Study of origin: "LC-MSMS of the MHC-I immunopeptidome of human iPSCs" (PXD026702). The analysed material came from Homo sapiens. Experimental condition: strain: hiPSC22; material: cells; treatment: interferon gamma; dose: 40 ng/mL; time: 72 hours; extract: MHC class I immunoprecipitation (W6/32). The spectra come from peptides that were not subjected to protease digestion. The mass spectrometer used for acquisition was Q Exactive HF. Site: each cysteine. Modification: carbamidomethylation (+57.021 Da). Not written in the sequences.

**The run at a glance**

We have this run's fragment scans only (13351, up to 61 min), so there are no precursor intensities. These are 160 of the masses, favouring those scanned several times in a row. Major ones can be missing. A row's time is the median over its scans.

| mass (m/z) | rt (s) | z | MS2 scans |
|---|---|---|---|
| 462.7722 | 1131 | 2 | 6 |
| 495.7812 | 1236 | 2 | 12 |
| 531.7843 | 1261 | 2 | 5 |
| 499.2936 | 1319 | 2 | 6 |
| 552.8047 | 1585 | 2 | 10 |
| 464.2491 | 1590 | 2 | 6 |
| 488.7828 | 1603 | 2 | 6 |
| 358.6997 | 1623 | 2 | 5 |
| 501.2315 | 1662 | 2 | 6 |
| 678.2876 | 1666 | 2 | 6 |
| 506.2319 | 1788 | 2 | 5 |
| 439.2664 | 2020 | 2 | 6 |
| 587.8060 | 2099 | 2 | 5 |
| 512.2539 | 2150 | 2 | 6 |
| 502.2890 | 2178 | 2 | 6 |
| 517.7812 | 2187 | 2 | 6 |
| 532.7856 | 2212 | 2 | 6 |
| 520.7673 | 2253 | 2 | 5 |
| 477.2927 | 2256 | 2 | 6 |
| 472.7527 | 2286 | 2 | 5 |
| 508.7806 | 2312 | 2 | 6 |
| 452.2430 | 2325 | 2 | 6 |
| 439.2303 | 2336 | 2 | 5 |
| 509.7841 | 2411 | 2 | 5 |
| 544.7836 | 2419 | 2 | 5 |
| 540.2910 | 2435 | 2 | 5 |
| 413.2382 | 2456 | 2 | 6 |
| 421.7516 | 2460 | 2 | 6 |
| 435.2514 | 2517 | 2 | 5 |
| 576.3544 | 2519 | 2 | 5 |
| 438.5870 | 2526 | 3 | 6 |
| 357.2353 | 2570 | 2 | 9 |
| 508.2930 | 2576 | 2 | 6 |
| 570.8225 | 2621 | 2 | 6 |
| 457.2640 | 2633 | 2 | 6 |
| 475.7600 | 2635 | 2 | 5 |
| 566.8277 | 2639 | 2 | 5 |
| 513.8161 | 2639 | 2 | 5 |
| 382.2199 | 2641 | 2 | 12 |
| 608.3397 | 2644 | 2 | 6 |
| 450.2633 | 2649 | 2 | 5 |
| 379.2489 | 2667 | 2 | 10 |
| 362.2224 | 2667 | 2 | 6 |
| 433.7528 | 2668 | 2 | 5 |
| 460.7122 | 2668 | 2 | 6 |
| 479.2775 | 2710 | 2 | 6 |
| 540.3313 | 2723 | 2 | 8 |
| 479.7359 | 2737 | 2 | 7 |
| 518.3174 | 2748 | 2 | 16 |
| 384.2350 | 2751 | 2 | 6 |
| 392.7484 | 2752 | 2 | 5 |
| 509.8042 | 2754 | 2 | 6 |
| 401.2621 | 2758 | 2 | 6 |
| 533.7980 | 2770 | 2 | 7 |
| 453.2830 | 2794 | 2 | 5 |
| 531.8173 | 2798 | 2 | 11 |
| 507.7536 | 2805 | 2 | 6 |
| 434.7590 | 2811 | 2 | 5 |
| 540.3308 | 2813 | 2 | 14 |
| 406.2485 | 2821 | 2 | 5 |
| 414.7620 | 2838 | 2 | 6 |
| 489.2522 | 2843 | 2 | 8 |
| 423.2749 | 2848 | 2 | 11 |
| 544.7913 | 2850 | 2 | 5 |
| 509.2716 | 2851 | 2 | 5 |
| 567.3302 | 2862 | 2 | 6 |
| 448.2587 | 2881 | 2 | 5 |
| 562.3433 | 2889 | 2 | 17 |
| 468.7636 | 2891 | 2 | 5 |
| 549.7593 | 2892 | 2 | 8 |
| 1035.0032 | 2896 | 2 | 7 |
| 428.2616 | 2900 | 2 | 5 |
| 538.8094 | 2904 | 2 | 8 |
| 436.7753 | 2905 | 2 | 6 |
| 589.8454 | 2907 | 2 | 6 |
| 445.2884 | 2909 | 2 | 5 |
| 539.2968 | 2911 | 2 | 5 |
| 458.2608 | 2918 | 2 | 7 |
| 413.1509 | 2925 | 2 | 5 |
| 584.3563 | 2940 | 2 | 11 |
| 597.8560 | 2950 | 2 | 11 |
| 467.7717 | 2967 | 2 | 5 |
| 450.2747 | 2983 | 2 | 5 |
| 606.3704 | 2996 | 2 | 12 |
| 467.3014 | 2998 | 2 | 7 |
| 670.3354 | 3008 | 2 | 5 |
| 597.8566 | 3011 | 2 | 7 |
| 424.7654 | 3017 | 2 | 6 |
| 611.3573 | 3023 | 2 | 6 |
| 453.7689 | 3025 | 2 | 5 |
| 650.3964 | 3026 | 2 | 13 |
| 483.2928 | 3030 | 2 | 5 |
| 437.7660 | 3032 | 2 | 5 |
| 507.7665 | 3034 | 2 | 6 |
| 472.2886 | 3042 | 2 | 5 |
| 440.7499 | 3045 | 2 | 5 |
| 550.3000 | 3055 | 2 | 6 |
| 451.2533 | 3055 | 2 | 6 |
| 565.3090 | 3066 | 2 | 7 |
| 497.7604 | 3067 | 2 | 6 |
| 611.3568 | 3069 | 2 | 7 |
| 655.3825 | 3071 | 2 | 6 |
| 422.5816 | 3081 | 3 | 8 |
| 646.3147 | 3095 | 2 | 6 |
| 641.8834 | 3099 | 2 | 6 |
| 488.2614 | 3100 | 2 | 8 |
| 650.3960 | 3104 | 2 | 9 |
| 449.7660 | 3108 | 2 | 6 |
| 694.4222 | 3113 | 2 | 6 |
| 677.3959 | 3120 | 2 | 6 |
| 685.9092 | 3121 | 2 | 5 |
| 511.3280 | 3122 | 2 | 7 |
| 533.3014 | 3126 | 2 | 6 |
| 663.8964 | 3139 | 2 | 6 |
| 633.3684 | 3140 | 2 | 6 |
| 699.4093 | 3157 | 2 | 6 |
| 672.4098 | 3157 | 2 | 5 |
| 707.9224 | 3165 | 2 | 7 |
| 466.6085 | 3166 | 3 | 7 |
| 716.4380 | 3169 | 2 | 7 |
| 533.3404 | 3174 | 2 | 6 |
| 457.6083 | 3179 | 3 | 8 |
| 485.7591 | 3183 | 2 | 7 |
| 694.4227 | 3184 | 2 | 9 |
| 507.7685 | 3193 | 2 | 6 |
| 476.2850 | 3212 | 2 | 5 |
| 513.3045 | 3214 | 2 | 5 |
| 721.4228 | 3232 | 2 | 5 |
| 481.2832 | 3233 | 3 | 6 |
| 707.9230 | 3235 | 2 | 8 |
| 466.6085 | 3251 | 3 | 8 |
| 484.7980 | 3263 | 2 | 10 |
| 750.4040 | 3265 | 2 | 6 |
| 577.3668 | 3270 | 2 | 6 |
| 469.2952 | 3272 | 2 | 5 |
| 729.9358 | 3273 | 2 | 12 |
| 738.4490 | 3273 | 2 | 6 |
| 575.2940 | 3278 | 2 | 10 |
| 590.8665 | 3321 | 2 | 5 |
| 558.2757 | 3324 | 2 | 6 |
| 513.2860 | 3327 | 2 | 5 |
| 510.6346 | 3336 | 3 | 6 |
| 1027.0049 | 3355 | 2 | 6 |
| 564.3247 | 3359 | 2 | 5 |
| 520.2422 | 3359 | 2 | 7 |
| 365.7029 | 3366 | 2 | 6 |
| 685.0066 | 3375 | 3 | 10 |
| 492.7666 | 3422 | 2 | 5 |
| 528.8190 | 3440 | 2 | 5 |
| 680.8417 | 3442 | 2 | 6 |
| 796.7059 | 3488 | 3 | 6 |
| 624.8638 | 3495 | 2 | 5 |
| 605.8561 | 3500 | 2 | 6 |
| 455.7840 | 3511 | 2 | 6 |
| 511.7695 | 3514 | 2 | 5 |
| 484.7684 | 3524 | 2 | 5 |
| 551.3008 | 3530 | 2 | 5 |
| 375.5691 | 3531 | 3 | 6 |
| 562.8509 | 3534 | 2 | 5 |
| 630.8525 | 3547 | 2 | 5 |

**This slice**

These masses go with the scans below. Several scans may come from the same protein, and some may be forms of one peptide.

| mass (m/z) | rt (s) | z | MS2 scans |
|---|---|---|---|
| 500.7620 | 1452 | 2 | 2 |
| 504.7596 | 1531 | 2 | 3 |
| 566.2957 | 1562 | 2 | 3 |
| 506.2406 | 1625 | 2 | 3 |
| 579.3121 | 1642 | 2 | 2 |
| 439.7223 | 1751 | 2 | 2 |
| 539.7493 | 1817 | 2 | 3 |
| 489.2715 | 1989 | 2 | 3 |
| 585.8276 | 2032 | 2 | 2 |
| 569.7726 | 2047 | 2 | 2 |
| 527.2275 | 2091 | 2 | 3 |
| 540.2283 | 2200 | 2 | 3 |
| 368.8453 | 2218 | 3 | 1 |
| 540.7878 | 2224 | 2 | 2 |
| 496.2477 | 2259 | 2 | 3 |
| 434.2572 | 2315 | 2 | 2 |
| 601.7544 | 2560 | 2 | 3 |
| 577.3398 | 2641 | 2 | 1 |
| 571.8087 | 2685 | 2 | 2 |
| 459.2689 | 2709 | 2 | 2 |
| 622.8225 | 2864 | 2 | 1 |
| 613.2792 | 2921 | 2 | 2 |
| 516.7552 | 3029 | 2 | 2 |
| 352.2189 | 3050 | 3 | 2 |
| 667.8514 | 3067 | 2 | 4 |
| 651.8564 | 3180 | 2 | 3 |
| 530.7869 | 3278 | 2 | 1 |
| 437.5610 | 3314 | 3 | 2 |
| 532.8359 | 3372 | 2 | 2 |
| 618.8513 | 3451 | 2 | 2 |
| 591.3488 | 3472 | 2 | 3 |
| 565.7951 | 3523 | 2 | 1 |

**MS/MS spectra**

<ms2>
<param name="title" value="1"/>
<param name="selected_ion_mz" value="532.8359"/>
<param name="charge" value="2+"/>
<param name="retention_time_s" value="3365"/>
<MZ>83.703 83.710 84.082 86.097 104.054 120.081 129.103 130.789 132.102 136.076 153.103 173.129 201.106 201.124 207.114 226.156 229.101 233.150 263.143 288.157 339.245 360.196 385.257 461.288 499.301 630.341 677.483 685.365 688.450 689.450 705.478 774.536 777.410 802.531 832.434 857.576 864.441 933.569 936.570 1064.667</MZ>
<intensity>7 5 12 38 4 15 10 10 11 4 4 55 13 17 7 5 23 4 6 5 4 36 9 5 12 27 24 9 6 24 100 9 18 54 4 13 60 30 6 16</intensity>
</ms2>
Fragment ions: {"y1 +L": 132.102, "y2 +M": 263.143, "y3 +P": 360.196, "y8": 936.570, "b2 +KP": 226.156, "b6": 705.478, "b7 +P": 802.531, "b8 +M": 933.569, "b6-NH3": 688.450, "a6": 677.483, "a7": 774.536, "prec": 1064.667, "int PM-CO": 201.106, "int PM": 229.101, "imm K-NH3": 84.082, "imm L/I": 86.097, "imm M": 104.054}
Candidate sequences:
* KPRPIIPML, probability 99%
Probably mixed in: SLSFMNPRL/2 at m/z 532.78, with b2 201.124, b3 288.157, y3 385.257, y4 499.301, y5 630.341, y6 777.410, y7 864.441

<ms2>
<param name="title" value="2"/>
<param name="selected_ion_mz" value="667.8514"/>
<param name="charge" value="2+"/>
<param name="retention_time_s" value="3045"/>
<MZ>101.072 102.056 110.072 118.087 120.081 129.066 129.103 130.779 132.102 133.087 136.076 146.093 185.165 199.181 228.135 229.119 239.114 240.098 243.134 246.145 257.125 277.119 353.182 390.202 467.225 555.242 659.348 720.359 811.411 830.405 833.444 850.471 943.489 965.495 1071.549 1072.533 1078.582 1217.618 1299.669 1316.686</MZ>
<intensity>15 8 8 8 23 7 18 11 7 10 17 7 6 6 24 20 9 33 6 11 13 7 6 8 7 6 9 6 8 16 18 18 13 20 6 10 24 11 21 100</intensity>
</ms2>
Fragment ions: {"y1 +V": 118.087, "y2 +Q": 246.145, "y7": 850.471, "y8 +D": 965.495, "y9 +L": 1078.582, "b2 +QQ": 257.125, "b10": 1217.618, "y2-H2O": 228.135, "y2-NH3": 229.119, "y7-NH3": 833.444, "b2-H2O": 239.114, "b2-NH3": 240.098, "b3-NH3": 353.182, "b4-H2O": 467.225, "b5-NH3": 555.242, "b7-NH3": 830.405, "b8-NH3": 943.489, "b9-H2O": 1071.549, "b9-NH3": 1072.533, "a1": 101.072, "int LE": 243.134, "int FLE": 390.202, "imm E": 102.056, "imm F": 120.081}
Candidate sequences:
* QQLDSKFLEQV, probability 99%

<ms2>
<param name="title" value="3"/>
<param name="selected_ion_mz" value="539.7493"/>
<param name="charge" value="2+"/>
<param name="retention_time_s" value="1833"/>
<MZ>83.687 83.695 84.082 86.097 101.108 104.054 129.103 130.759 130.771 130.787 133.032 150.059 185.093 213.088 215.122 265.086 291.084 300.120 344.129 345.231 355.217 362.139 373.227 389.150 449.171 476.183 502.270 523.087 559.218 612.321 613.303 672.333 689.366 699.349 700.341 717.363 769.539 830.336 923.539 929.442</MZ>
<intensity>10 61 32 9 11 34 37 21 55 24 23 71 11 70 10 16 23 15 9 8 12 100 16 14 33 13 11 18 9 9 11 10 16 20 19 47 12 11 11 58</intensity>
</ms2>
Fragment ions: {"y1 +M": 150.059, "y2 +D": 265.086, "y3 +P": 362.139, "y4 +S": 449.171, "b3 +KIM": 373.227, "b4 +E": 502.270, "b6 +QS": 717.363, "b8 +PD": 929.442, "y3-H2O": 344.129, "y5-H2O": 559.218, "b3-H2O": 355.217, "b5-H2O": 612.321, "b5-NH3": 613.303, "b6-H2O": 699.349, "b6-NH3": 700.341, "a1": 101.108, "a3": 345.231, "a6": 689.366, "int SP": 185.093, "int PD": 213.088, "int SPD": 300.120, "int MEQ": 389.150, "int MEQS": 476.183, "imm K-NH3": 84.082, "imm L/I": 86.097, "imm M": 104.054}
Candidate sequences:
* KIMEQSPDM, probability 99%

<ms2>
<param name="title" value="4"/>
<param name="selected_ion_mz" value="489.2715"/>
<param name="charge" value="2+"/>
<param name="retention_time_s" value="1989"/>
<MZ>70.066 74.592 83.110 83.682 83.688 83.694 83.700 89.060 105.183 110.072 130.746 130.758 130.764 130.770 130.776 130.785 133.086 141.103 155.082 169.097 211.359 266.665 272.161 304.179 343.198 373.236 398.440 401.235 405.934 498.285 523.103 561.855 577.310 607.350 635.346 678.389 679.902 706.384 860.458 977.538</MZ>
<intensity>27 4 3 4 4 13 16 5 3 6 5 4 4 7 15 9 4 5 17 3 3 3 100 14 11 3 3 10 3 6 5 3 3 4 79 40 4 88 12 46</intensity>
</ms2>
Fragment ions: {"y3 +PGV": 272.161, "y4 +A": 343.198, "y6 +PH": 577.310, "b3 +RML": 401.235, "b4 +P": 498.285, "b5 +H": 635.346, "b6 +A": 706.384, "b8 +PG": 860.458, "a3": 373.236, "a5": 607.350, "a6": 678.389, "prec": 977.538, "int AP-CO": 141.103, "int PG": 155.082, "int AP": 169.097, "imm P": 70.066, "imm H": 110.072}
Candidate sequences:
* RMLPHAPGV, probability 99%

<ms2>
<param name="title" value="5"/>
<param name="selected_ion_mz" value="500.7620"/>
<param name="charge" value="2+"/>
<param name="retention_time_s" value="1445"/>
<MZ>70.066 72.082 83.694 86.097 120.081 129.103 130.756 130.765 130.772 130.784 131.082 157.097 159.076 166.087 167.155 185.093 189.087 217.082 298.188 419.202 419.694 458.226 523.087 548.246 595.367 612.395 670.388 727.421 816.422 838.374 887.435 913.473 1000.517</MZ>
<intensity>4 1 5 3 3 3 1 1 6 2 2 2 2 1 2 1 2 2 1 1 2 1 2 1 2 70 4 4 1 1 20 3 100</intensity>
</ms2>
Fragment ions: {"y5": 612.395, "y8 +EDG": 913.473, "b2 +SE": 217.082, "y5-NH3": 595.367, "y5-NH3 2+": 298.188, "a2": 189.087, "prec": 1000.517, "imm P": 70.066, "imm L/I": 86.097}
Candidate sequences:
* SEDGARPRL, probability 15%
* SEGDARPRL, probability 10%
* something unlisted, probability 75%

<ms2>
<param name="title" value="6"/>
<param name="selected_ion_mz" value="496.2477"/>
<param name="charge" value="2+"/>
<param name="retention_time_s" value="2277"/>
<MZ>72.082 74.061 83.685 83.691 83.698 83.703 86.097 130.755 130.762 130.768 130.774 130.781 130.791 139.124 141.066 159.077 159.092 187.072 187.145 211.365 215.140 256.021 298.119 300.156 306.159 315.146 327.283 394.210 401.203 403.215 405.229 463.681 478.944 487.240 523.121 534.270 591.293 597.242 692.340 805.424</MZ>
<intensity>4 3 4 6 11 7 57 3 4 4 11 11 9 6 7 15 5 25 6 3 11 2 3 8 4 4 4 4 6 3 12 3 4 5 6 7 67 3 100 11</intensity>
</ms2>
Fragment ions: {"y2 +RM": 306.159, "y3 +V": 405.229, "y4 +E": 534.270, "y5 +G": 591.293, "y6 +T": 692.340, "y7 +I": 805.424, "y7 2+": 403.215, "b2 +GE": 187.072, "b3 +I": 300.156, "b4 +T": 401.203, "y7-H2O 2+": 394.210, "a2": 159.077, "prec-H2O 2+": 487.240, "int IT-CO": 187.145, "int IT": 215.140, "imm V": 72.082, "imm T": 74.061, "imm L/I": 86.097}
Candidate sequences:
* GEITGEVRM, probability 90%
* GELTGEVRM, probability 10%

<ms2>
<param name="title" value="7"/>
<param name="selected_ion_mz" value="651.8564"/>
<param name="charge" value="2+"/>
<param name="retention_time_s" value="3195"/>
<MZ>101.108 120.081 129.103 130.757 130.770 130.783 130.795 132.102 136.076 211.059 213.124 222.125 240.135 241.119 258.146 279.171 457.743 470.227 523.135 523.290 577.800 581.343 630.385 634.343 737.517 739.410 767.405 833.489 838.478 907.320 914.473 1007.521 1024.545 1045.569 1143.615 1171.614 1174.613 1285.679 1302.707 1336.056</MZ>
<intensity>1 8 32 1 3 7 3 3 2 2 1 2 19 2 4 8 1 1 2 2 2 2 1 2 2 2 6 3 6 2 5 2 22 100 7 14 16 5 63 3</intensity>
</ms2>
Fragment ions: {"y1 +L": 132.102, "y2 +F": 279.171, "y7": 833.489, "y9 +PD": 1045.569, "y9 2+": 523.290, "y10 +E": 1174.613, "b2 +KE": 258.146, "b4 +PD": 470.227, "b6 +RI": 739.410, "b7 +V": 838.478, "b9 +GE": 1024.545, "b10 +F": 1171.614, "b2-H2O": 240.135, "b2-NH3": 241.119, "b9-NH3": 1007.521, "b10-NH3 2+": 577.800, "a1": 101.108, "a10": 1143.615, "prec": 1302.707, "int PDRIV": 581.343, "imm F": 120.081}
Candidate sequences:
* KEPDRIVGEFL, probability 99%

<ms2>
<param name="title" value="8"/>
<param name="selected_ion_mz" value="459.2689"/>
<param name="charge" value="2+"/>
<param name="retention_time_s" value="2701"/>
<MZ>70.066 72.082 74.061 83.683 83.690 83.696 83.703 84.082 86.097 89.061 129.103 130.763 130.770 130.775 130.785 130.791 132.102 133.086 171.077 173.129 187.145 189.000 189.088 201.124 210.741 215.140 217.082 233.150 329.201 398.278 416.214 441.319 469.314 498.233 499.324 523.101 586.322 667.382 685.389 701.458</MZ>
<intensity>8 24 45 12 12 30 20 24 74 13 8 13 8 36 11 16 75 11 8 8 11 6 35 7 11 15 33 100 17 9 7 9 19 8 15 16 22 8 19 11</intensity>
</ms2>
Fragment ions: {"y1 +L": 132.102, "y2 +T": 233.150, "y7": 701.458, "b2 +SE": 217.082, "b4 +AK": 416.214, "b6 +GL": 586.322, "b7 +V": 685.389, "y2-H2O": 215.140, "b7-H2O": 667.382, "a2": 189.088, "int VT-CO": 173.129, "int VT": 201.124, "int KGLV": 398.278, "imm V": 72.082, "imm T": 74.061, "imm K-NH3": 84.082, "imm L/I": 86.097}
Candidate sequences:
* SEAKGLVTL, probability 99%

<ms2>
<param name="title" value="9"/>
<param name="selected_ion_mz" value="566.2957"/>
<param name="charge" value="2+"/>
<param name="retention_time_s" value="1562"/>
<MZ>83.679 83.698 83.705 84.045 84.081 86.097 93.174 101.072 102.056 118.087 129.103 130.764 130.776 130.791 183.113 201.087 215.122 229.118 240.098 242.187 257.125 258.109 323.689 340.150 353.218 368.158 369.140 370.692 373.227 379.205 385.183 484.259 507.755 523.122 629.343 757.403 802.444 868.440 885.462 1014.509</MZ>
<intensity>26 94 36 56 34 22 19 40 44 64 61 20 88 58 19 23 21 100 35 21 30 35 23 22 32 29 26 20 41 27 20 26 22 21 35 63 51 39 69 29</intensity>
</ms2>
Fragment ions: {"y1 +V": 118.087, "b2 +KL": 242.187, "b3 +M": 373.227, "b5 +QQ": 629.343, "b6 +Q": 757.403, "b6 2+": 379.205, "b7 +Q": 885.462, "b8 +E": 1014.509, "b8 2+": 507.755, "y2-H2O": 229.118, "b4-NH3": 484.259, "b6-NH3 2+": 370.692, "b7-NH3": 868.440, "int QQQ": 385.183, "imm E-H2O": 84.045, "imm K-NH3": 84.081, "imm L/I": 86.097, "imm Q": 101.072, "imm E": 102.056}
Candidate sequences:
* KLMQQQQEV, probability 99%

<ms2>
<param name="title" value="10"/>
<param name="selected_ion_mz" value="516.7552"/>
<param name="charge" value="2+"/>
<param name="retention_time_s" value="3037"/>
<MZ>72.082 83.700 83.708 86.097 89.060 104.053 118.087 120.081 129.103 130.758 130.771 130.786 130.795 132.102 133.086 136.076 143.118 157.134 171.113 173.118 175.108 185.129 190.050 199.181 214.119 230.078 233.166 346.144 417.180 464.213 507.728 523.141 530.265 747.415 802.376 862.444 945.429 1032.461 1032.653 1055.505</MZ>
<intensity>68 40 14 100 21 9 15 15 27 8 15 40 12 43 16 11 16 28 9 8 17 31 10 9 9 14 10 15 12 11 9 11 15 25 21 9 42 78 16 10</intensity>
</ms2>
Fragment ions: {"y1 +V": 118.087, "y2 +G": 175.108, "b2 +AL": 185.129, "b5 +VDM": 530.265, "a2": 157.134, "int VDM": 346.144, "imm V": 72.082, "imm L/I": 86.097, "imm M": 104.053}
Candidate sequences:
* ALVDMVNDGV, probability 90%

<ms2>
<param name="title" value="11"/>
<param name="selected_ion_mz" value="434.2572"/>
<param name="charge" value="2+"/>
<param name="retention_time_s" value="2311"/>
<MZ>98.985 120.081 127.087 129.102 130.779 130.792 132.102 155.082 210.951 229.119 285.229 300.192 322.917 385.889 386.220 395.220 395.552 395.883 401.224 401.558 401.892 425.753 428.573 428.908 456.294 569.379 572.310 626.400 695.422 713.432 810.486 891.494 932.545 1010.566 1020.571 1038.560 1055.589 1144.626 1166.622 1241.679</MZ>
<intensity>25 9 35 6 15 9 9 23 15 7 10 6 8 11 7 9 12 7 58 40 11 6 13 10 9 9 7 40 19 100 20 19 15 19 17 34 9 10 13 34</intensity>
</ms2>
Fragment ions: {"y1 +L": 132.102, "y3 +PA": 300.192, "y6 +LRG": 626.400, "y7 +S": 713.432, "y8 +P": 810.486, "b2 +GP": 155.082, "y7-H2O": 695.422, "a2": 127.087}
Candidate sequences:
* GPSLRGPAL, probability 99%

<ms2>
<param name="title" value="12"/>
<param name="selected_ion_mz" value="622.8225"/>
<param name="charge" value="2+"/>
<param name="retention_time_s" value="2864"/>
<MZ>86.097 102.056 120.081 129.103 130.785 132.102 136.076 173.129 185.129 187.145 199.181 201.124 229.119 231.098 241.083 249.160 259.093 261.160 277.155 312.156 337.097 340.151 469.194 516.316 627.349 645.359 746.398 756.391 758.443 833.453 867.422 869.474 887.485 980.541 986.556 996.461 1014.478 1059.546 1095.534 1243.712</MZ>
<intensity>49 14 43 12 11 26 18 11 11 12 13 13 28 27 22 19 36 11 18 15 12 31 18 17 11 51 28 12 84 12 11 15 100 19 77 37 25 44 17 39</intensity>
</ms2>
Fragment ions: {"y1 +L": 132.102, "y4 +REV": 516.316, "y5 +E": 645.359, "y6 +I": 758.443, "y7 +E": 887.485, "y8 +V": 986.556, "b2 +EE": 259.093, "b8": 1014.478, "y5-H2O": 627.349, "y7-H2O": 869.474, "b2-H2O": 241.083, "b3-H2O": 340.151, "b4-H2O": 469.194, "b7-H2O": 867.422, "b8-H2O": 996.461, "b9-H2O": 1095.534, "a1": 102.056, "a2": 231.098, "int EV-CO": 201.124, "int EV": 229.119, "imm L/I": 86.097}
Candidate sequences:
* EEVEIEREVL, probability 99%

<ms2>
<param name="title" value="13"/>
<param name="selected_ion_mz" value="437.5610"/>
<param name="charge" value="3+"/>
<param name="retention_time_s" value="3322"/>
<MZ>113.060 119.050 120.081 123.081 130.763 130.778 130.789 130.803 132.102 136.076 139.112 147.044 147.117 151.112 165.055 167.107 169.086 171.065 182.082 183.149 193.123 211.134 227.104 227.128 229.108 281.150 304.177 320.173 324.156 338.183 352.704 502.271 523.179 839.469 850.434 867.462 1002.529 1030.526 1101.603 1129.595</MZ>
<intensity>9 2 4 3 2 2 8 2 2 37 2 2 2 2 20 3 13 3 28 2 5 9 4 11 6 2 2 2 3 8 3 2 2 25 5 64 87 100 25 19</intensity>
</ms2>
Fragment ions: {"y1 +Y": 182.082, "y2 +V": 281.150, "b4 2+": 304.177, "b5 2+ +P": 352.704, "b6 +Y": 867.462, "b7 +Y": 1030.526, "b8 +V": 1129.595, "b6-NH3": 850.434, "a6": 839.469, "a7": 1002.529, "a8": 1101.603, "imm F": 120.081, "imm Y": 136.076}
Candidate sequences:
* RRFFPYYVY, probability 95%

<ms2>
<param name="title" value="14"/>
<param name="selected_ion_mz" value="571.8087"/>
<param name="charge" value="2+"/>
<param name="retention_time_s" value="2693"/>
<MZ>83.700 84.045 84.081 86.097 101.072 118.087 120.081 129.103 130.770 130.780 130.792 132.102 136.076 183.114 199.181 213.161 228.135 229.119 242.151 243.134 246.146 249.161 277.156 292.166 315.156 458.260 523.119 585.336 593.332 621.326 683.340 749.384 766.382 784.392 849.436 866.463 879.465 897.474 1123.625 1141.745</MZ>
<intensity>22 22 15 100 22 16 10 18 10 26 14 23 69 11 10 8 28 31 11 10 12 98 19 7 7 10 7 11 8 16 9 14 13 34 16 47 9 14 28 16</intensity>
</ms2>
Fragment ions: {"y1 +V": 118.087, "y2 +Q": 246.146, "y7": 866.463, "b2 +YI": 277.156, "b5 +YKD": 683.340, "b6 +T": 784.392, "b7 +I": 897.474, "y2-H2O": 228.135, "y2-NH3": 229.119, "y7-NH3": 849.436, "b6-H2O": 766.382, "b7-H2O": 879.465, "a2": 249.161, "int IQ": 242.151, "int YK": 292.166, "int KDTI": 458.260, "imm Q-NH3": 84.045, "imm K-NH3": 84.081, "imm L/I": 86.097, "imm Q": 101.072, "imm Y": 136.076}
Candidate sequences:
* YIYKDTIQV, probability 99%

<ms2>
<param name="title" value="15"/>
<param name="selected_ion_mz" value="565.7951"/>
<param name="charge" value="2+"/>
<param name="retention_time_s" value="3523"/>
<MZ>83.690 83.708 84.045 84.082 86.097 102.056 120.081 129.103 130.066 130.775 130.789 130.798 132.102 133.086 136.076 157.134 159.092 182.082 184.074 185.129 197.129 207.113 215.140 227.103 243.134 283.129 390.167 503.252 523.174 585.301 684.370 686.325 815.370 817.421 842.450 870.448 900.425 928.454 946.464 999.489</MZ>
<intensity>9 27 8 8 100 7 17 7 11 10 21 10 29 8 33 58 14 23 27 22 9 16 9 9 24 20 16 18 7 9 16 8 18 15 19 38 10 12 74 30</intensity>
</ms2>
Fragment ions: {"y1 +L": 132.102, "y6": 817.421, "y7 +E": 946.464, "b2 +AL": 185.129, "b5 +EDR": 585.301, "b6 +V": 684.370, "b7 +W": 870.448, "b8 +E": 999.489, "y2-H2O": 243.134, "y7-H2O": 928.454, "a2": 157.134, "a7": 842.450, "imm E-H2O": 84.045, "imm L/I": 86.097, "imm E": 102.056, "imm W": 159.092}
Candidate sequences:
* ALEDRVWEL, probability 99%

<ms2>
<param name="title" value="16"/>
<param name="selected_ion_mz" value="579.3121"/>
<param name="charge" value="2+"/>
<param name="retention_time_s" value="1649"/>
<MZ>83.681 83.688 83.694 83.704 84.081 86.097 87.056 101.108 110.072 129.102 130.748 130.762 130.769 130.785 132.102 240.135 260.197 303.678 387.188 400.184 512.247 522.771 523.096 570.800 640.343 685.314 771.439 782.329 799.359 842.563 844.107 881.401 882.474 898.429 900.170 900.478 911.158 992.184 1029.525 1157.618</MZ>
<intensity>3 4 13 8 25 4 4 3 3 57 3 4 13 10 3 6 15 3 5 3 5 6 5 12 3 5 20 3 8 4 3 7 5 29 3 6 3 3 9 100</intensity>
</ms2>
Fragment ions: {"y1 +L": 132.102, "y2 +K": 260.197, "y7": 771.439, "y8 +E": 900.478, "y9 +E": 1029.525, "b3 +KEE": 387.188, "b6 +PSN": 685.314, "b7 +N": 799.359, "b7 2+": 400.184, "b8 +V": 898.429, "y8-H2O": 882.474, "b2-H2O": 240.135, "b7-NH3": 782.329, "b8-NH3": 881.401, "a1": 101.108, "prec-NH3 2+": 570.800, "prec": 1157.618, "int PSNNV": 512.247, "int PSNNVK": 640.343, "imm K-NH3": 84.081, "imm L/I": 86.097, "imm N": 87.056}
Candidate sequences:
* KEEPSNNVKL, probability 99%

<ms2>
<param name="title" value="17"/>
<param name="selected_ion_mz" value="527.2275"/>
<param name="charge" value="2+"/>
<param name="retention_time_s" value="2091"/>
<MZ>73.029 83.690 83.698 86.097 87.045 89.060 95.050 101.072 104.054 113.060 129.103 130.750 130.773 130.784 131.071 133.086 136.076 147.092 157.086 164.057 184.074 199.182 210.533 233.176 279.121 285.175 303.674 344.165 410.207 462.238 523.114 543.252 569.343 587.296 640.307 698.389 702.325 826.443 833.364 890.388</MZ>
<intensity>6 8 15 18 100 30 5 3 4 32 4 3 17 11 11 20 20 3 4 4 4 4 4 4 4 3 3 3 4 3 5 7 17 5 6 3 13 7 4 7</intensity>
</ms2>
Fragment ions: {"y3 +PPM": 344.165, "y5 +SR": 587.296, "y6 +D": 702.325, "y7 +M": 833.364, "y8 +G": 890.388, "imm M": 104.054, "imm Y": 136.076}
Candidate sequences:
* YGMDSRPPM, probability 90%

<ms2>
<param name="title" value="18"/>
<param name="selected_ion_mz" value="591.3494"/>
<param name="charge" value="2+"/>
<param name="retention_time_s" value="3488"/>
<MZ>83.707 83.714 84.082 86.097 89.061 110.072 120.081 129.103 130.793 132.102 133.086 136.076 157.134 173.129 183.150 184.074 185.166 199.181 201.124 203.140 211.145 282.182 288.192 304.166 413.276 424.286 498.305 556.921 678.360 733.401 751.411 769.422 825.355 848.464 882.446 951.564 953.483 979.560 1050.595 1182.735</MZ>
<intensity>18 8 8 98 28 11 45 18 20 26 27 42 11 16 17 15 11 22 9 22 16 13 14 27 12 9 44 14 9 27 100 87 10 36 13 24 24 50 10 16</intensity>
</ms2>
Fragment ions: {"y1 +L": 132.102, "y2 +A": 203.140, "y4 +PL": 413.276, "b4": 498.305, "b7 +PSS": 769.422, "b9 +PL": 979.560, "b10 +A": 1050.595, "b7-H2O": 751.411, "b8-H2O": 848.464, "a9": 951.564, "int PL-CO": 183.150, "int PL": 211.145, "int PLA": 282.182, "imm L/I": 86.097}
Candidate sequences:
* RLLDPSSPLAL, probability 90%

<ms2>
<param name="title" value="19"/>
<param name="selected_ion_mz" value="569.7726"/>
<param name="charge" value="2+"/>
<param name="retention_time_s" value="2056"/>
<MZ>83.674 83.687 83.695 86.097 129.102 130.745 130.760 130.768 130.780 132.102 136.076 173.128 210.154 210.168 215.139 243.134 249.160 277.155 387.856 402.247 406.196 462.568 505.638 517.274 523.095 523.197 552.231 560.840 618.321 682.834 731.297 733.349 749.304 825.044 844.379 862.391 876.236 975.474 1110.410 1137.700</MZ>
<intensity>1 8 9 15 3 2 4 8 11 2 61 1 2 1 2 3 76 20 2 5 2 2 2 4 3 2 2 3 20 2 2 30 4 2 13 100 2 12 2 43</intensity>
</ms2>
Fragment ions: {"y1 +L": 132.102, "y3 +RN": 402.247, "y4 +D": 517.274, "y5 +T": 618.321, "y6 +D": 733.349, "y7 +E": 862.391, "y8 +L": 975.474, "b2 +YL": 277.155, "b3 +E": 406.196, "y7-H2O": 844.379, "a2": 249.160, "int LE-CO": 215.139, "int LE": 243.134, "imm L/I": 86.097, "imm Y": 136.076}
Candidate sequences:
* YLEDTDRNL, probability 99%

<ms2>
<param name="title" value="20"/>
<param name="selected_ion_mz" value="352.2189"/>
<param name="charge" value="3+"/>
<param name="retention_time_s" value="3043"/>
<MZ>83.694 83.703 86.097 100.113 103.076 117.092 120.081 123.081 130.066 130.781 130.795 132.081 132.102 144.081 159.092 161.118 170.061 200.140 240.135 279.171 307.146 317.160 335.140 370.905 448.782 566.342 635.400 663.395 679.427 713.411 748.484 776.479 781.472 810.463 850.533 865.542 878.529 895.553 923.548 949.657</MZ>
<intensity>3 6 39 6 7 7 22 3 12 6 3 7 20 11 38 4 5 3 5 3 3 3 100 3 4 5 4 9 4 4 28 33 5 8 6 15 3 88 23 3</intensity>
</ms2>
Fragment ions: {"y1 +L": 132.102, "y2 +F": 279.171, "b5": 566.342, "b6 +P": 663.395, "b7 +L": 776.479, "b8 +F": 923.548, "a6": 635.400, "a7": 748.484, "a8": 895.553, "imm L/I": 86.097, "imm F": 120.081}
Candidate sequences:
* SPRKPPLFL, probability 99%

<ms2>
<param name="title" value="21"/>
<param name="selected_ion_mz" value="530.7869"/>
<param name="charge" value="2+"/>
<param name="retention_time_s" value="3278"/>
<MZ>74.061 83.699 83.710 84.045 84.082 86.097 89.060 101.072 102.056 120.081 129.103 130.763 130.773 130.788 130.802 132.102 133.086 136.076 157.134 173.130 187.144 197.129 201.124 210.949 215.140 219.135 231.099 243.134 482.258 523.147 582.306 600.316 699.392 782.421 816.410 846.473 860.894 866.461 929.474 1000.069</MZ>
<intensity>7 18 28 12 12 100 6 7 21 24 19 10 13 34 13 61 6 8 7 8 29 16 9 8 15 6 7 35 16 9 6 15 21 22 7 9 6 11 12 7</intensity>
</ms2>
Fragment ions: {"y1 +I": 132.102, "b5": 600.316, "b6 +V": 699.392, "b8 +TE": 929.474, "y2-H2O": 243.134, "b5-H2O": 582.306, "b7-H2O": 782.421, "int VT-CO": 173.130, "int VT": 201.124, "int TE": 231.099, "imm T": 74.061, "imm E-H2O": 84.045, "imm K-NH3": 84.082, "imm L/I": 86.097, "imm E": 102.056}
Candidate sequences:
* KLWGDVTEI, probability 90%

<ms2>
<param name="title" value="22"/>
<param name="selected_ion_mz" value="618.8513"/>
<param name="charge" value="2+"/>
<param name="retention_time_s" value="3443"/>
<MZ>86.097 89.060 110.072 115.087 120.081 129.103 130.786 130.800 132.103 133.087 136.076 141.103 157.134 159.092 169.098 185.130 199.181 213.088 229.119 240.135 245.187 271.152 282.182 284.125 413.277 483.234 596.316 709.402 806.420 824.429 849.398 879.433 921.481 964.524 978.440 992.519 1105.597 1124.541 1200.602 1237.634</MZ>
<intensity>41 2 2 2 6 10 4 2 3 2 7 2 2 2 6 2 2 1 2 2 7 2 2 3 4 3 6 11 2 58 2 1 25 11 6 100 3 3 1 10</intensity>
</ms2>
Fragment ions: {"y1 +L": 132.103, "y2 +I": 245.187, "y4 +PA": 413.277, "b2 +NR": 271.152, "b4 +PD": 483.234, "b5 +I": 596.316, "b6 +I": 709.402, "b7 +D": 824.429, "b8 +P": 921.481, "b9 +A": 992.519, "b10 +I": 1105.597, "b7-H2O": 806.420, "a9": 964.524, "int PA-CO": 141.103, "int AI-CO": 157.134, "int PA": 169.098, "int AI": 185.130, "int PD": 213.088, "int DI": 229.119, "int PAI": 282.182, "int DPA": 284.125, "imm L/I": 86.097}
Candidate sequences:
* NRPDIIDPAIL, probability 70%
* NRPDLLDPALL, probability 15%
* NRPDILDPALL, probability 15%

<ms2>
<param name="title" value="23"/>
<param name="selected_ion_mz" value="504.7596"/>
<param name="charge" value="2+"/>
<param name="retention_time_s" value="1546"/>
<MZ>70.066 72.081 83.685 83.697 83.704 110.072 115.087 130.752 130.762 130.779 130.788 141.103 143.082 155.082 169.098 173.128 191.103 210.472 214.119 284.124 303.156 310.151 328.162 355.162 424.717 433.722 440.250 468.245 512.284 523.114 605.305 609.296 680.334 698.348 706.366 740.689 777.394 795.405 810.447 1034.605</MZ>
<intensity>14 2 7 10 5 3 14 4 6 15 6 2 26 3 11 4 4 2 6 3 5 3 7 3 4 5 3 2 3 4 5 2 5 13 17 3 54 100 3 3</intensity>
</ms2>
Fragment ions: {"y2 +TA": 191.103, "y3 +H": 328.162, "y5 +AL": 512.284, "y7 +GE": 698.348, "y8 +P": 795.405, "y9 2+ +A": 433.722, "b2 +AA": 143.082, "b3 +A": 214.119, "y3-H2O": 310.151, "y7-H2O": 680.334, "y8-H2O": 777.394, "y9-H2O 2+": 424.717, "a2": 115.087, "int AP-CO": 141.103, "int PG": 155.082, "int AP": 169.098, "int PGE": 284.124, "int APGE": 355.162, "int PGEAL": 468.245, "int PGEALH": 605.305, "imm P": 70.066, "imm H": 110.072}
Candidate sequences:
* AAAPGEALHTA, probability 99%

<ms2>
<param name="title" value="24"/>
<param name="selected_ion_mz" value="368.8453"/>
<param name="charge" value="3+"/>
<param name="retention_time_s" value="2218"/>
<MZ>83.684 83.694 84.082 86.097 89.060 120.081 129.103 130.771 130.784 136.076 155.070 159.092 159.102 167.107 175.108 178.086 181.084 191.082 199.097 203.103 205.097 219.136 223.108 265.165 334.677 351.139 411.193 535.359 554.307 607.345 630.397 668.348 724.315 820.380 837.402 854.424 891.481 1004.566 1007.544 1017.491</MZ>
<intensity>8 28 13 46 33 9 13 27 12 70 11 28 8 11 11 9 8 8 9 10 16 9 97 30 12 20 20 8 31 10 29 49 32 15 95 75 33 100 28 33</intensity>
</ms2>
Fragment ions: {"y4": 554.307, "y5 +N": 668.348, "y5 2+": 334.677, "y6 +W": 854.424, "y7 +Y": 1017.491, "y6-NH3": 837.402, "a2": 223.108, "imm L/I": 86.097, "imm Y": 136.076, "imm W": 159.092}
Candidate sequences:
* SYWNHREL, probability 99%

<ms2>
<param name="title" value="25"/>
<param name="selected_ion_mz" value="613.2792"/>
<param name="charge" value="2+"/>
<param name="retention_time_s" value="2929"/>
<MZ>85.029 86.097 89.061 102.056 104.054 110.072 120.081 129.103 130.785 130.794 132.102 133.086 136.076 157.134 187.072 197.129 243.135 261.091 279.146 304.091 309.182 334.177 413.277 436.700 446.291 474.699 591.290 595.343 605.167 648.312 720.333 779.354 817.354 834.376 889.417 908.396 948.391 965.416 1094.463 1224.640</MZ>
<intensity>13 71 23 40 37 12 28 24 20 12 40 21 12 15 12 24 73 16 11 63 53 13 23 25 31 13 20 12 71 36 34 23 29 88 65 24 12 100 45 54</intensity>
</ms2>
Fragment ions: {"y1 +L": 132.102, "b2 +GE": 187.072, "b6": 591.290, "b7 +E": 720.333, "b8 +N": 834.376, "b9 +M": 965.416, "b10 +E": 1094.463, "y2-H2O": 243.135, "b8-NH3": 817.354, "b9-NH3": 948.391, "b9-NH3 2+": 474.699, "int ME": 261.091, "int PHGLEN": 648.312, "imm L/I": 86.097, "imm E": 102.056, "imm M": 104.054, "imm H": 110.072}
Candidate sequences:
* GEPHGLENMEL, probability 99%

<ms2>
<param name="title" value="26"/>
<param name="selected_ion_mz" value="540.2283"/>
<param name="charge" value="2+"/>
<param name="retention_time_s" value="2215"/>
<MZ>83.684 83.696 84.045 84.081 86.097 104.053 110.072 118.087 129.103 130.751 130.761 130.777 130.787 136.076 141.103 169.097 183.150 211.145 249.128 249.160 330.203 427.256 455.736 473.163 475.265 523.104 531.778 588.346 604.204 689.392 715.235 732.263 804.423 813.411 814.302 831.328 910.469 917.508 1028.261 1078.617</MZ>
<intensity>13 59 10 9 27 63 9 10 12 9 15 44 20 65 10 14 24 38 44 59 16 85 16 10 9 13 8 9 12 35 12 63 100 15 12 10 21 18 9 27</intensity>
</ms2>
Fragment ions: {"y1 +V": 118.087, "y2 +M": 249.128, "b5": 604.204, "b6 +Q": 732.263, "b7 +V": 831.328, "b6-NH3": 715.235, "b7-NH3": 814.302, "int QDDN": 473.163, "imm Q-NH3": 84.045, "imm M": 104.053}
Candidate sequences:
* MQDDNQVMV, probability 99%
Probably mixed in: YLDTINRSV/2 at m/z 540.79, with y4 475.265, y5 588.346, y6 689.392, y7 804.423, y8 917.508

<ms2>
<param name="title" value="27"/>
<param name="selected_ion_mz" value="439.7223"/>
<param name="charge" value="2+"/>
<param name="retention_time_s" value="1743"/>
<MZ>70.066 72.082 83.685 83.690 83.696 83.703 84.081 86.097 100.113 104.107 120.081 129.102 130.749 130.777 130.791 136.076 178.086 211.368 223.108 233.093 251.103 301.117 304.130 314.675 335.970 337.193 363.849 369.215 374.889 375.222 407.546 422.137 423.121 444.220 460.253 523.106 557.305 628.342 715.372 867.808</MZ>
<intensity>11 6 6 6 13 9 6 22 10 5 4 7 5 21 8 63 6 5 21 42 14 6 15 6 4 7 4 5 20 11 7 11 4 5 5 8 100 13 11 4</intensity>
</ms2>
Fragment ions: {"y4": 460.253, "y5 +P": 557.305, "y6 +A": 628.342, "y6 2+": 314.675, "y7 +S": 715.372, "b2 +YS": 251.103, "b2-H2O": 233.093, "b3-H2O": 304.130, "a2": 223.108, "imm P": 70.066, "imm L/I": 86.097, "imm Y": 136.076}
Candidate sequences:
* YSAPGRDL, probability 99%

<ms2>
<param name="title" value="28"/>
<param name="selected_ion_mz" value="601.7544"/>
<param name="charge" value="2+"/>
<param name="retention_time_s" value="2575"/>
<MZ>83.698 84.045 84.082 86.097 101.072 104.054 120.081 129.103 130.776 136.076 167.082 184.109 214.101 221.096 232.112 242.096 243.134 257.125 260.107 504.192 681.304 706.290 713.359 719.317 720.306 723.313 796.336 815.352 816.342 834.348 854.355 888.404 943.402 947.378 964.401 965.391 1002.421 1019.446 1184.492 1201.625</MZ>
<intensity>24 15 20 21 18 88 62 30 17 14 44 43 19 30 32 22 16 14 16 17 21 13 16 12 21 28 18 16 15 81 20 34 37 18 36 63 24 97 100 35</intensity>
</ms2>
Fragment ions: {"y2 +MA": 221.096, "y6": 681.304, "y7 +D": 796.336, "y8 +F": 943.402, "b2 +QM": 260.107, "b2-H2O": 242.096, "b4-H2O": 504.192, "b6-H2O": 719.317, "b6-NH3": 720.306, "b7-NH3": 834.348, "b8-H2O": 964.401, "b8-NH3": 965.391, "a1": 101.072, "a2": 232.112, "imm Q-NH3": 84.045, "imm K-NH3": 84.082, "imm M": 104.054, "imm F": 120.081}
Candidate sequences:
* QMFDSKNMMA, probability 80%
* QMFDAKNM(ox)MA, probability 5%

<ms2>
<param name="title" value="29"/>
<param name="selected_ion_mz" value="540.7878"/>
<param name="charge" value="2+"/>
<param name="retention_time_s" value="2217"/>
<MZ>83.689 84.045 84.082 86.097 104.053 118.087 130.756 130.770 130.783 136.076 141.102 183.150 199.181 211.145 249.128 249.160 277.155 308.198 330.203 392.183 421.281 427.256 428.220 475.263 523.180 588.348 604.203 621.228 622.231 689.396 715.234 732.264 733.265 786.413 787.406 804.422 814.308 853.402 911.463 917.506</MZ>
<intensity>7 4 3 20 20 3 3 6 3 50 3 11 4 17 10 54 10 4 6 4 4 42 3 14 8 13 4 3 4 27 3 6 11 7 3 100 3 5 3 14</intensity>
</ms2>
Fragment ions: {"y1 +V": 118.087, "y4 +NRS": 475.263, "y5 +I": 588.348, "y6 +T": 689.396, "y7 +D": 804.422, "y8 +L": 917.506, "b2 +YL": 277.155, "b3 +D": 392.183, "y7-H2O": 786.413, "a2": 249.160, "imm L/I": 86.097, "imm Y": 136.076}
Candidate sequences:
* YLDTINRSV, probability 99%

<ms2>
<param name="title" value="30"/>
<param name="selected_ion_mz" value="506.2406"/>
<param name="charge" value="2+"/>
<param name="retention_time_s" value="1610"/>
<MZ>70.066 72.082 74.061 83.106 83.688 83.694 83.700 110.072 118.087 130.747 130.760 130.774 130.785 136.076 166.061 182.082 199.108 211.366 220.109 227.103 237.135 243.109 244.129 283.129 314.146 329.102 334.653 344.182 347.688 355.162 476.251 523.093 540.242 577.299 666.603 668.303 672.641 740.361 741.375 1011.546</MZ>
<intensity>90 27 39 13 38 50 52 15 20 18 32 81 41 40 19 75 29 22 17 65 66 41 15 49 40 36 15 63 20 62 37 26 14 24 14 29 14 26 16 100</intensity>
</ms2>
Fragment ions: {"y1 +V": 118.087, "y3 +PE": 344.182, "b2 +NQ": 243.109, "b3 +A": 314.146, "b5 +PE": 540.242, "b6 +Q": 668.303, "int PEQ": 355.162, "imm P": 70.066, "imm V": 72.082}
Candidate sequences:
* NQAPEQPEV, probability 99%

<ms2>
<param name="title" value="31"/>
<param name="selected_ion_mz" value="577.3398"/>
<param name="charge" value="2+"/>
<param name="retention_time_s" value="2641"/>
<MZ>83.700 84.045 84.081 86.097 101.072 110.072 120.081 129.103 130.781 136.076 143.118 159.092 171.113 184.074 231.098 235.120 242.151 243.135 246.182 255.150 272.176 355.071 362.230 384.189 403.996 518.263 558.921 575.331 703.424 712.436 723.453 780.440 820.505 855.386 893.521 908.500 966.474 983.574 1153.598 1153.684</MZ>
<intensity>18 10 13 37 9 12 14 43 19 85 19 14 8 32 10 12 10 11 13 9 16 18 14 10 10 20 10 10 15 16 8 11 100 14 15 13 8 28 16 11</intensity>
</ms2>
Fragment ions: {"y2 +KV": 246.182, "y6": 723.453, "y6 2+": 362.230, "y7 +P": 820.505, "y8 +Y": 983.574, "b2 +GL": 171.113, "b7": 780.440, "b8 +Q": 908.500, "a2": 143.118, "int PH": 235.120, "int LQ": 242.151, "int PHVLQ": 575.331, "int PHVLQK": 703.424, "imm Q-NH3": 84.045, "imm K-NH3": 84.081, "imm L/I": 86.097, "imm Q": 101.072, "imm H": 110.072, "imm Y": 136.076}
Candidate sequences:
* GLYPHVLQKV, probability 99%

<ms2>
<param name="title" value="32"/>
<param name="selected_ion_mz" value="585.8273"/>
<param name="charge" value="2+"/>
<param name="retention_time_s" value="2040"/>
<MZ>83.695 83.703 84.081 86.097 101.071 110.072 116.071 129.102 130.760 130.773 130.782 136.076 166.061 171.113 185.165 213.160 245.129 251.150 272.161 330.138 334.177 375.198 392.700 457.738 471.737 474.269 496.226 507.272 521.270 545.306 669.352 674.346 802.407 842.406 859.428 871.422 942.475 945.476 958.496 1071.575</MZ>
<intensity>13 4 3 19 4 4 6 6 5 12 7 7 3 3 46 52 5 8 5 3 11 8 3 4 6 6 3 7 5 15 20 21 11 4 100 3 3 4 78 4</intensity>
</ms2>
Fragment ions: {"y3 +REA": 375.198, "y4 +V": 474.269, "y5 +A": 545.306, "y6 +E": 674.346, "y7 +Q": 802.407, "y8 +G": 859.428, "y9 +V": 958.496, "y10 +L": 1071.575, "b2 +VL": 213.160, "y7-H2O 2+": 392.700, "y8-NH3": 842.406, "a2": 185.165, "int AV": 171.113, "imm L/I": 86.097, "imm Q": 101.071}
Candidate sequences:
* VLVGQEAVREA, probability 99%

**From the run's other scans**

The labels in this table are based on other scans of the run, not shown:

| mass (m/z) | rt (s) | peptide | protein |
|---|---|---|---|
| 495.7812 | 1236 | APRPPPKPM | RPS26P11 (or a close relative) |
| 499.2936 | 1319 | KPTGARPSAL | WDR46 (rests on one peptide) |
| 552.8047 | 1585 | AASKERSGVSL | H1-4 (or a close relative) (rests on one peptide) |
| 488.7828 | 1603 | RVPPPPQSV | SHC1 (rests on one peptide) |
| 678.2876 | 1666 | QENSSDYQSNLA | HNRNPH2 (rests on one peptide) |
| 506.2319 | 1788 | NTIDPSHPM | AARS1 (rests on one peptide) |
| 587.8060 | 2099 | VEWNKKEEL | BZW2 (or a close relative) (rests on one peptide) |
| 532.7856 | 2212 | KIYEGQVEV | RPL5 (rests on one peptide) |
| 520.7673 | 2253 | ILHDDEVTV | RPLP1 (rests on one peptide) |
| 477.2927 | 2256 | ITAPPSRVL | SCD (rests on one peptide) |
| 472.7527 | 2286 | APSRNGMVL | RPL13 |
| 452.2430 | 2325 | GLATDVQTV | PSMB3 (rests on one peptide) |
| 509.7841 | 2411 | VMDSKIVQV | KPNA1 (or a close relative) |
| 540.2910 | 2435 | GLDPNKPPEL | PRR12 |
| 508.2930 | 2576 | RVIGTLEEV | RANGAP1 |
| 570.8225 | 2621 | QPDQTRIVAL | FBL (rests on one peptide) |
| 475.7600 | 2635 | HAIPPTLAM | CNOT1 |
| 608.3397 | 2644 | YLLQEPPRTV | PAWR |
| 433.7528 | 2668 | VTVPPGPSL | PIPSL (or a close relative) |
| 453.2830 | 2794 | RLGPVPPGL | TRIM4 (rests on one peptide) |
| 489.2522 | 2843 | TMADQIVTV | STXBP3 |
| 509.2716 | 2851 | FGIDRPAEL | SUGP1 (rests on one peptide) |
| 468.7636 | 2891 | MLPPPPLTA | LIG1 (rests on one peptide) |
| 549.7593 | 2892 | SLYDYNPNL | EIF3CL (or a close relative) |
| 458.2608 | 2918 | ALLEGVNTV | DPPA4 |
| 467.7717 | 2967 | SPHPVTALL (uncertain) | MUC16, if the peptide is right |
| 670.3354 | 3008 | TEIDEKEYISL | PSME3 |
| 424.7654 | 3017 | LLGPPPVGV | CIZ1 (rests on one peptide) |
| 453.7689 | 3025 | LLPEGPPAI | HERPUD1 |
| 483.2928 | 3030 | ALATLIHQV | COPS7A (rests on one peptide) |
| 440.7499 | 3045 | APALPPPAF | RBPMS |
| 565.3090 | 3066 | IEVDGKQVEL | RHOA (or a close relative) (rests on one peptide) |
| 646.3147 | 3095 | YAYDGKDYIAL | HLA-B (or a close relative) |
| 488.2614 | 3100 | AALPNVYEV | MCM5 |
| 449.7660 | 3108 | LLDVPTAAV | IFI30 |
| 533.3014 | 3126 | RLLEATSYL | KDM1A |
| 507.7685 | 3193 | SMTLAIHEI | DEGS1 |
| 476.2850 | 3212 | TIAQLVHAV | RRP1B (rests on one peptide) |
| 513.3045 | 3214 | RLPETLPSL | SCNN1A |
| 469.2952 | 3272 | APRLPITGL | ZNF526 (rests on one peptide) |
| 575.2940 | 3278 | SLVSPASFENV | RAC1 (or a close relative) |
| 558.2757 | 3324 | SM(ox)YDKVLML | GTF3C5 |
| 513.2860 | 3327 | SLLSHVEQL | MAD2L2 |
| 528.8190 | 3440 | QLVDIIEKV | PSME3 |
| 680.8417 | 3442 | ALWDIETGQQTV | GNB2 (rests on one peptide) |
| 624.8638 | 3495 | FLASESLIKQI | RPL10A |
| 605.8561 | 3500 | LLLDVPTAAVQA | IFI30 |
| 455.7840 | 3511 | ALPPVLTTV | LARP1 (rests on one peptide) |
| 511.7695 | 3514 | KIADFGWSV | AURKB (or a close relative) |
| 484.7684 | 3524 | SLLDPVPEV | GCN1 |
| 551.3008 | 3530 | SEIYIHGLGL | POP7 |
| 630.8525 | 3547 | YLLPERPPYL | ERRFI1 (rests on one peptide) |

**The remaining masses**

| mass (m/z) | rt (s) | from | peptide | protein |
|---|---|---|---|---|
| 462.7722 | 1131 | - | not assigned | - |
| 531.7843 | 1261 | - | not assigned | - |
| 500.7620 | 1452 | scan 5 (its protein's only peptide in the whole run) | SEDGARPRL (only a guess) | AHRR, if the peptide is right (rests on one peptide) |
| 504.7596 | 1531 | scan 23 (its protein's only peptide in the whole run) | AAAPGEALHTA | IRX2 (rests on one peptide) |
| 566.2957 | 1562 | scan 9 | KLMQQQQEV | TRIM24 |
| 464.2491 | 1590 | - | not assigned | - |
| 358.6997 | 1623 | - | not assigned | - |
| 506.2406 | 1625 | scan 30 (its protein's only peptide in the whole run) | NQAPEQPEV | NRK (rests on one peptide) |
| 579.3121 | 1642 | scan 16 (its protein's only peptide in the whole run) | KEEPSNNVKL | KPNB1 (rests on one peptide) |
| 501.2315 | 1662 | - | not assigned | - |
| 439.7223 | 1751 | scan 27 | YSAPGRDL | PSMB1 |
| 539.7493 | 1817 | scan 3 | KIMEQSPDM | SOX4 (or a close relative) |
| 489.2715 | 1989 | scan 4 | RMLPHAPGV | HDAC1 (or a close relative) |
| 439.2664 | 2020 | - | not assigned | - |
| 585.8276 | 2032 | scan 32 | VLVGQEAVREA | CYP2S1 |
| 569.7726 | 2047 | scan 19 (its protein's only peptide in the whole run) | YLEDTDRNL | NFE2L3 (rests on one peptide) |
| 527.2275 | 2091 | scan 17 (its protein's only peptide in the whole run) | YGMDSRPPM | MAP2K1 (rests on one peptide) |
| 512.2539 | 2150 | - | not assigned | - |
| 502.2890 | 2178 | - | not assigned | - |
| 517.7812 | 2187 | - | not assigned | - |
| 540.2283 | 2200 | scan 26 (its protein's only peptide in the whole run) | MQDDNQVMV | MCM3 (rests on one peptide) |
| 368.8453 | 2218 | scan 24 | SYWNHREL | CHD4 |
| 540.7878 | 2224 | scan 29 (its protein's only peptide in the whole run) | YLDTINRSV | USP39 (rests on one peptide) |
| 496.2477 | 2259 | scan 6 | GEITGEVRM | FLNA (or a close relative) |
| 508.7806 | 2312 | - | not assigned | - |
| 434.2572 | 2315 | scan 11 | GPSLRGPAL | RTKN2 |
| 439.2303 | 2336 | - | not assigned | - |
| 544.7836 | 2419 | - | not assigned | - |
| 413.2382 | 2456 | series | probably an ethoxylated polymer, in a series with steps of C2H4O | - |
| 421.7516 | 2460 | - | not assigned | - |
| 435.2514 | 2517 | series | probably an ethoxylated polymer, in a series with steps of C2H4O | - |
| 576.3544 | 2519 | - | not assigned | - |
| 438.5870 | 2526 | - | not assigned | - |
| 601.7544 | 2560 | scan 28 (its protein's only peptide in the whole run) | QMFDSKNMMA (uncertain) | TUBB2A (or a close relative), if the peptide is right (rests on one peptide) |
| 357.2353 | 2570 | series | probably an ethoxylated polymer, in a series with steps of C2H4O | - |
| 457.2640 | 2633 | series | probably an ethoxylated polymer, in a series with steps of C2H4O | - |
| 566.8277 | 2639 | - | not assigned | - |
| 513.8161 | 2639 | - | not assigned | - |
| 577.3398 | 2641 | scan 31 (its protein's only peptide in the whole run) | GLYPHVLQKV | CYP26A1 (rests on one peptide) |
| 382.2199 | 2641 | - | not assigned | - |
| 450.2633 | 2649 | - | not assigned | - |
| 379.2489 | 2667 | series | probably an ethoxylated polymer, in a series with steps of C2H4O | - |
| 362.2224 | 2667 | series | probably an ethoxylated polymer, in a series with steps of C2H4O | - |
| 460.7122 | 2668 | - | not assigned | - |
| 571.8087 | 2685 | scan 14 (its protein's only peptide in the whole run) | YIYKDTIQV | MACC1 (rests on one peptide) |
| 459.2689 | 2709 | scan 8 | SEAKGLVTL | ASNS |
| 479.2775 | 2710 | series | probably an ethoxylated polymer, in a series with steps of C2H4O | - |
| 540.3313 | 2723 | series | probably an ethoxylated polymer, in a series with steps of C2H4O | - |
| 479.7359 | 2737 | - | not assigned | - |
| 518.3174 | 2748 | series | probably an ethoxylated polymer, in a series with steps of C2H4O | - |
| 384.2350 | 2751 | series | probably an ethoxylated polymer, in a series with steps of C2H4O | - |
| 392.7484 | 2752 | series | probably an ethoxylated polymer, in a series with steps of C2H4O | - |
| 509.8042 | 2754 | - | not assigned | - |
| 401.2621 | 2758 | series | probably an ethoxylated polymer, in a series with steps of C2H4O | - |
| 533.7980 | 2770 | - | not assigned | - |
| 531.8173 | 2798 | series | probably an ethoxylated polymer, in a series with steps of C2H4O | - |
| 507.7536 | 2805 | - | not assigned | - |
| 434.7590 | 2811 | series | probably an ethoxylated polymer, in a series with steps of C2H4O | - |
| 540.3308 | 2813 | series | probably an ethoxylated polymer, in a series with steps of C2H4O | - |
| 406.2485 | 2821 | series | probably an ethoxylated polymer, in a series with steps of C2H4O | - |
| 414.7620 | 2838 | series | probably an ethoxylated polymer, in a series with steps of C2H4O | - |
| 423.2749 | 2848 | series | probably an ethoxylated polymer, in a series with steps of C2H4O | - |
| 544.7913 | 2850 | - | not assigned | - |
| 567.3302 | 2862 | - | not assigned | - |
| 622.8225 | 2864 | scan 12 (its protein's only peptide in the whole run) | EEVEIEREVL | MMADHC (rests on one peptide) |
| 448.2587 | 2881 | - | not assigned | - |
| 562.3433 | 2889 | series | probably an ethoxylated polymer, in a series with steps of C2H4O | - |
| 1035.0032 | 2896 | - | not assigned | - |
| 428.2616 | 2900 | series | probably an ethoxylated polymer, in a series with steps of C2H4O | - |
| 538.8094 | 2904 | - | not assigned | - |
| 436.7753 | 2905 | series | probably an ethoxylated polymer, in a series with steps of C2H4O | - |
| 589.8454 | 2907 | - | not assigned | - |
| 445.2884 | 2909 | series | probably an ethoxylated polymer, in a series with steps of C2H4O | - |
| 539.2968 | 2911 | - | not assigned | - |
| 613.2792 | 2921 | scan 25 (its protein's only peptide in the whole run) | GEPHGLENMEL | REST (rests on one peptide) |
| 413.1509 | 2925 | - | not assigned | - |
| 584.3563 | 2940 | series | probably an ethoxylated polymer, in a series with steps of C2H4O | - |
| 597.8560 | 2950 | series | probably an ethoxylated polymer, in a series with steps of C2H4O | - |
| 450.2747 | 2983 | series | probably an ethoxylated polymer, in a series with steps of C2H4O | - |
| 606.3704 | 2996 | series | probably an ethoxylated polymer, in a series with steps of C2H4O | - |
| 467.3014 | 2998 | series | probably an ethoxylated polymer, in a series with steps of C2H4O | - |
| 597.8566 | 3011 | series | probably an ethoxylated polymer, in a series with steps of C2H4O | - |
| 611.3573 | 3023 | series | probably an ethoxylated polymer, in a series with steps of C2H4O | - |
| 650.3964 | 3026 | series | probably an ethoxylated polymer, in a series with steps of C2H4O | - |
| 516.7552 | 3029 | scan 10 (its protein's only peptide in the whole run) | ALVDMVNDGV | GSTP1 (rests on one peptide) |
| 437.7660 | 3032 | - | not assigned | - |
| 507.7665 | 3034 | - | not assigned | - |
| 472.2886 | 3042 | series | probably an ethoxylated polymer, in a series with steps of C2H4O | - |
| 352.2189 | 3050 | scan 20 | SPRKPPLFL | RTKN2 |
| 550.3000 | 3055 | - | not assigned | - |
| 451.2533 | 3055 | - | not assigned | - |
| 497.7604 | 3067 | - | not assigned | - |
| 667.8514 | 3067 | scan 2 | QQLDSKFLEQV | STAT1 |
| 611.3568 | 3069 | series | probably an ethoxylated polymer, in a series with steps of C2H4O | - |
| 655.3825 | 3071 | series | probably an ethoxylated polymer, in a series with steps of C2H4O | - |
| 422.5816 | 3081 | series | probably an ethoxylated polymer, in a series with steps of C2H4O | - |
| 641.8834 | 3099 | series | probably an ethoxylated polymer, in a series with steps of C2H4O | - |
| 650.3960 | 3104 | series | probably an ethoxylated polymer, in a series with steps of C2H4O | - |
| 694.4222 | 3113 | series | probably an ethoxylated polymer, in a series with steps of C2H4O | - |
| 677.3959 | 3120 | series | probably an ethoxylated polymer, in a series with steps of C2H4O | - |
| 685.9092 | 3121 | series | probably an ethoxylated polymer, in a series with steps of C2H4O | - |
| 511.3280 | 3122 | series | probably an ethoxylated polymer, in a series with steps of C2H4O | - |
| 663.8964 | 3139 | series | probably an ethoxylated polymer, in a series with steps of C2H4O | - |
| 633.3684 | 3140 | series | probably an ethoxylated polymer, in a series with steps of C2H4O | - |
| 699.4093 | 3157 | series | probably an ethoxylated polymer, in a series with steps of C2H4O | - |
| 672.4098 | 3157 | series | probably an ethoxylated polymer, in a series with steps of C2H4O | - |
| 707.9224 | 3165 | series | probably an ethoxylated polymer, in a series with steps of C2H4O | - |
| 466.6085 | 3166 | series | probably an ethoxylated polymer, in a series with steps of C2H4O | - |
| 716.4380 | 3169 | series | probably an ethoxylated polymer, in a series with steps of C2H4O | - |
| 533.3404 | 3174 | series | probably an ethoxylated polymer, in a series with steps of C2H4O | - |
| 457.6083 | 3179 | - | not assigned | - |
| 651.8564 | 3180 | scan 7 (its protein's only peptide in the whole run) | KEPDRIVGEFL | SQLE (rests on one peptide) |
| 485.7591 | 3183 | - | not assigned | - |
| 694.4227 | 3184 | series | probably an ethoxylated polymer, in a series with steps of C2H4O | - |
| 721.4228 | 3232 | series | probably an ethoxylated polymer, in a series with steps of C2H4O | - |
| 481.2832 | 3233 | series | probably an ethoxylated polymer, in a series with steps of C2H4O | - |
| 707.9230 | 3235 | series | probably an ethoxylated polymer, in a series with steps of C2H4O | - |
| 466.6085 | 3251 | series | probably an ethoxylated polymer, in a series with steps of C2H4O | - |
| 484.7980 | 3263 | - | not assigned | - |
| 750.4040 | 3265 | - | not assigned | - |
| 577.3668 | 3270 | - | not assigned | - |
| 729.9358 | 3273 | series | probably an ethoxylated polymer, in a series with steps of C2H4O | - |
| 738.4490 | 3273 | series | probably an ethoxylated polymer, in a series with steps of C2H4O | - |
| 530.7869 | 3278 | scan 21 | KLWGDVTEI | SHANK2 |
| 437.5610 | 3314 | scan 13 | RRFFPYYVY | PSMB1 |
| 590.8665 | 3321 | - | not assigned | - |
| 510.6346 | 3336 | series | probably an ethoxylated polymer, in a series with steps of C2H4O | - |
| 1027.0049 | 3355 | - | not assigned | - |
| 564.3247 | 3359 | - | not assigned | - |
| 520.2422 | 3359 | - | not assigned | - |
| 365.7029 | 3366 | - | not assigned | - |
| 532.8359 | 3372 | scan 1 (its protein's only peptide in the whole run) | KPRPIIPML | KDM4B (rests on one peptide) |
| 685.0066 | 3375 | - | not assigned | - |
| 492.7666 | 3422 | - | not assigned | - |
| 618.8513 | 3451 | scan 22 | NRPDIIDPAIL (I or L uncertain) | VCP (or a close relative) |
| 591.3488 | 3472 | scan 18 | RLLDPSSPLAL | SHANK2 |
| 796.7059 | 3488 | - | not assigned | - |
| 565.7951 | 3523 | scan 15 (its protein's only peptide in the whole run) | ALEDRVWEL | CCDC141 (rests on one peptide) |
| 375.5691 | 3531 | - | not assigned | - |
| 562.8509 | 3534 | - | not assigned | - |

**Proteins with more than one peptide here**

- Scans 11 and 20: 2 peptides of Rhotekin-2 (RTKN2, Q8IZC4). These scans cover residues 3-11 and 412-420 of its 609 residues.
- Scans 13 and 27: 2 peptides of Proteasome subunit beta type-1 (PSMB1, P20618). These scans cover residues 8-15 and 127-135 of its 241 residues.
- Scans 18 and 21: 2 peptides of SH3 and multiple ankyrin repeat domains protein 2 (SHANK2, Q9UPX8). These scans cover residues 1208-1218 and 1603-1611 of its 1849 residues.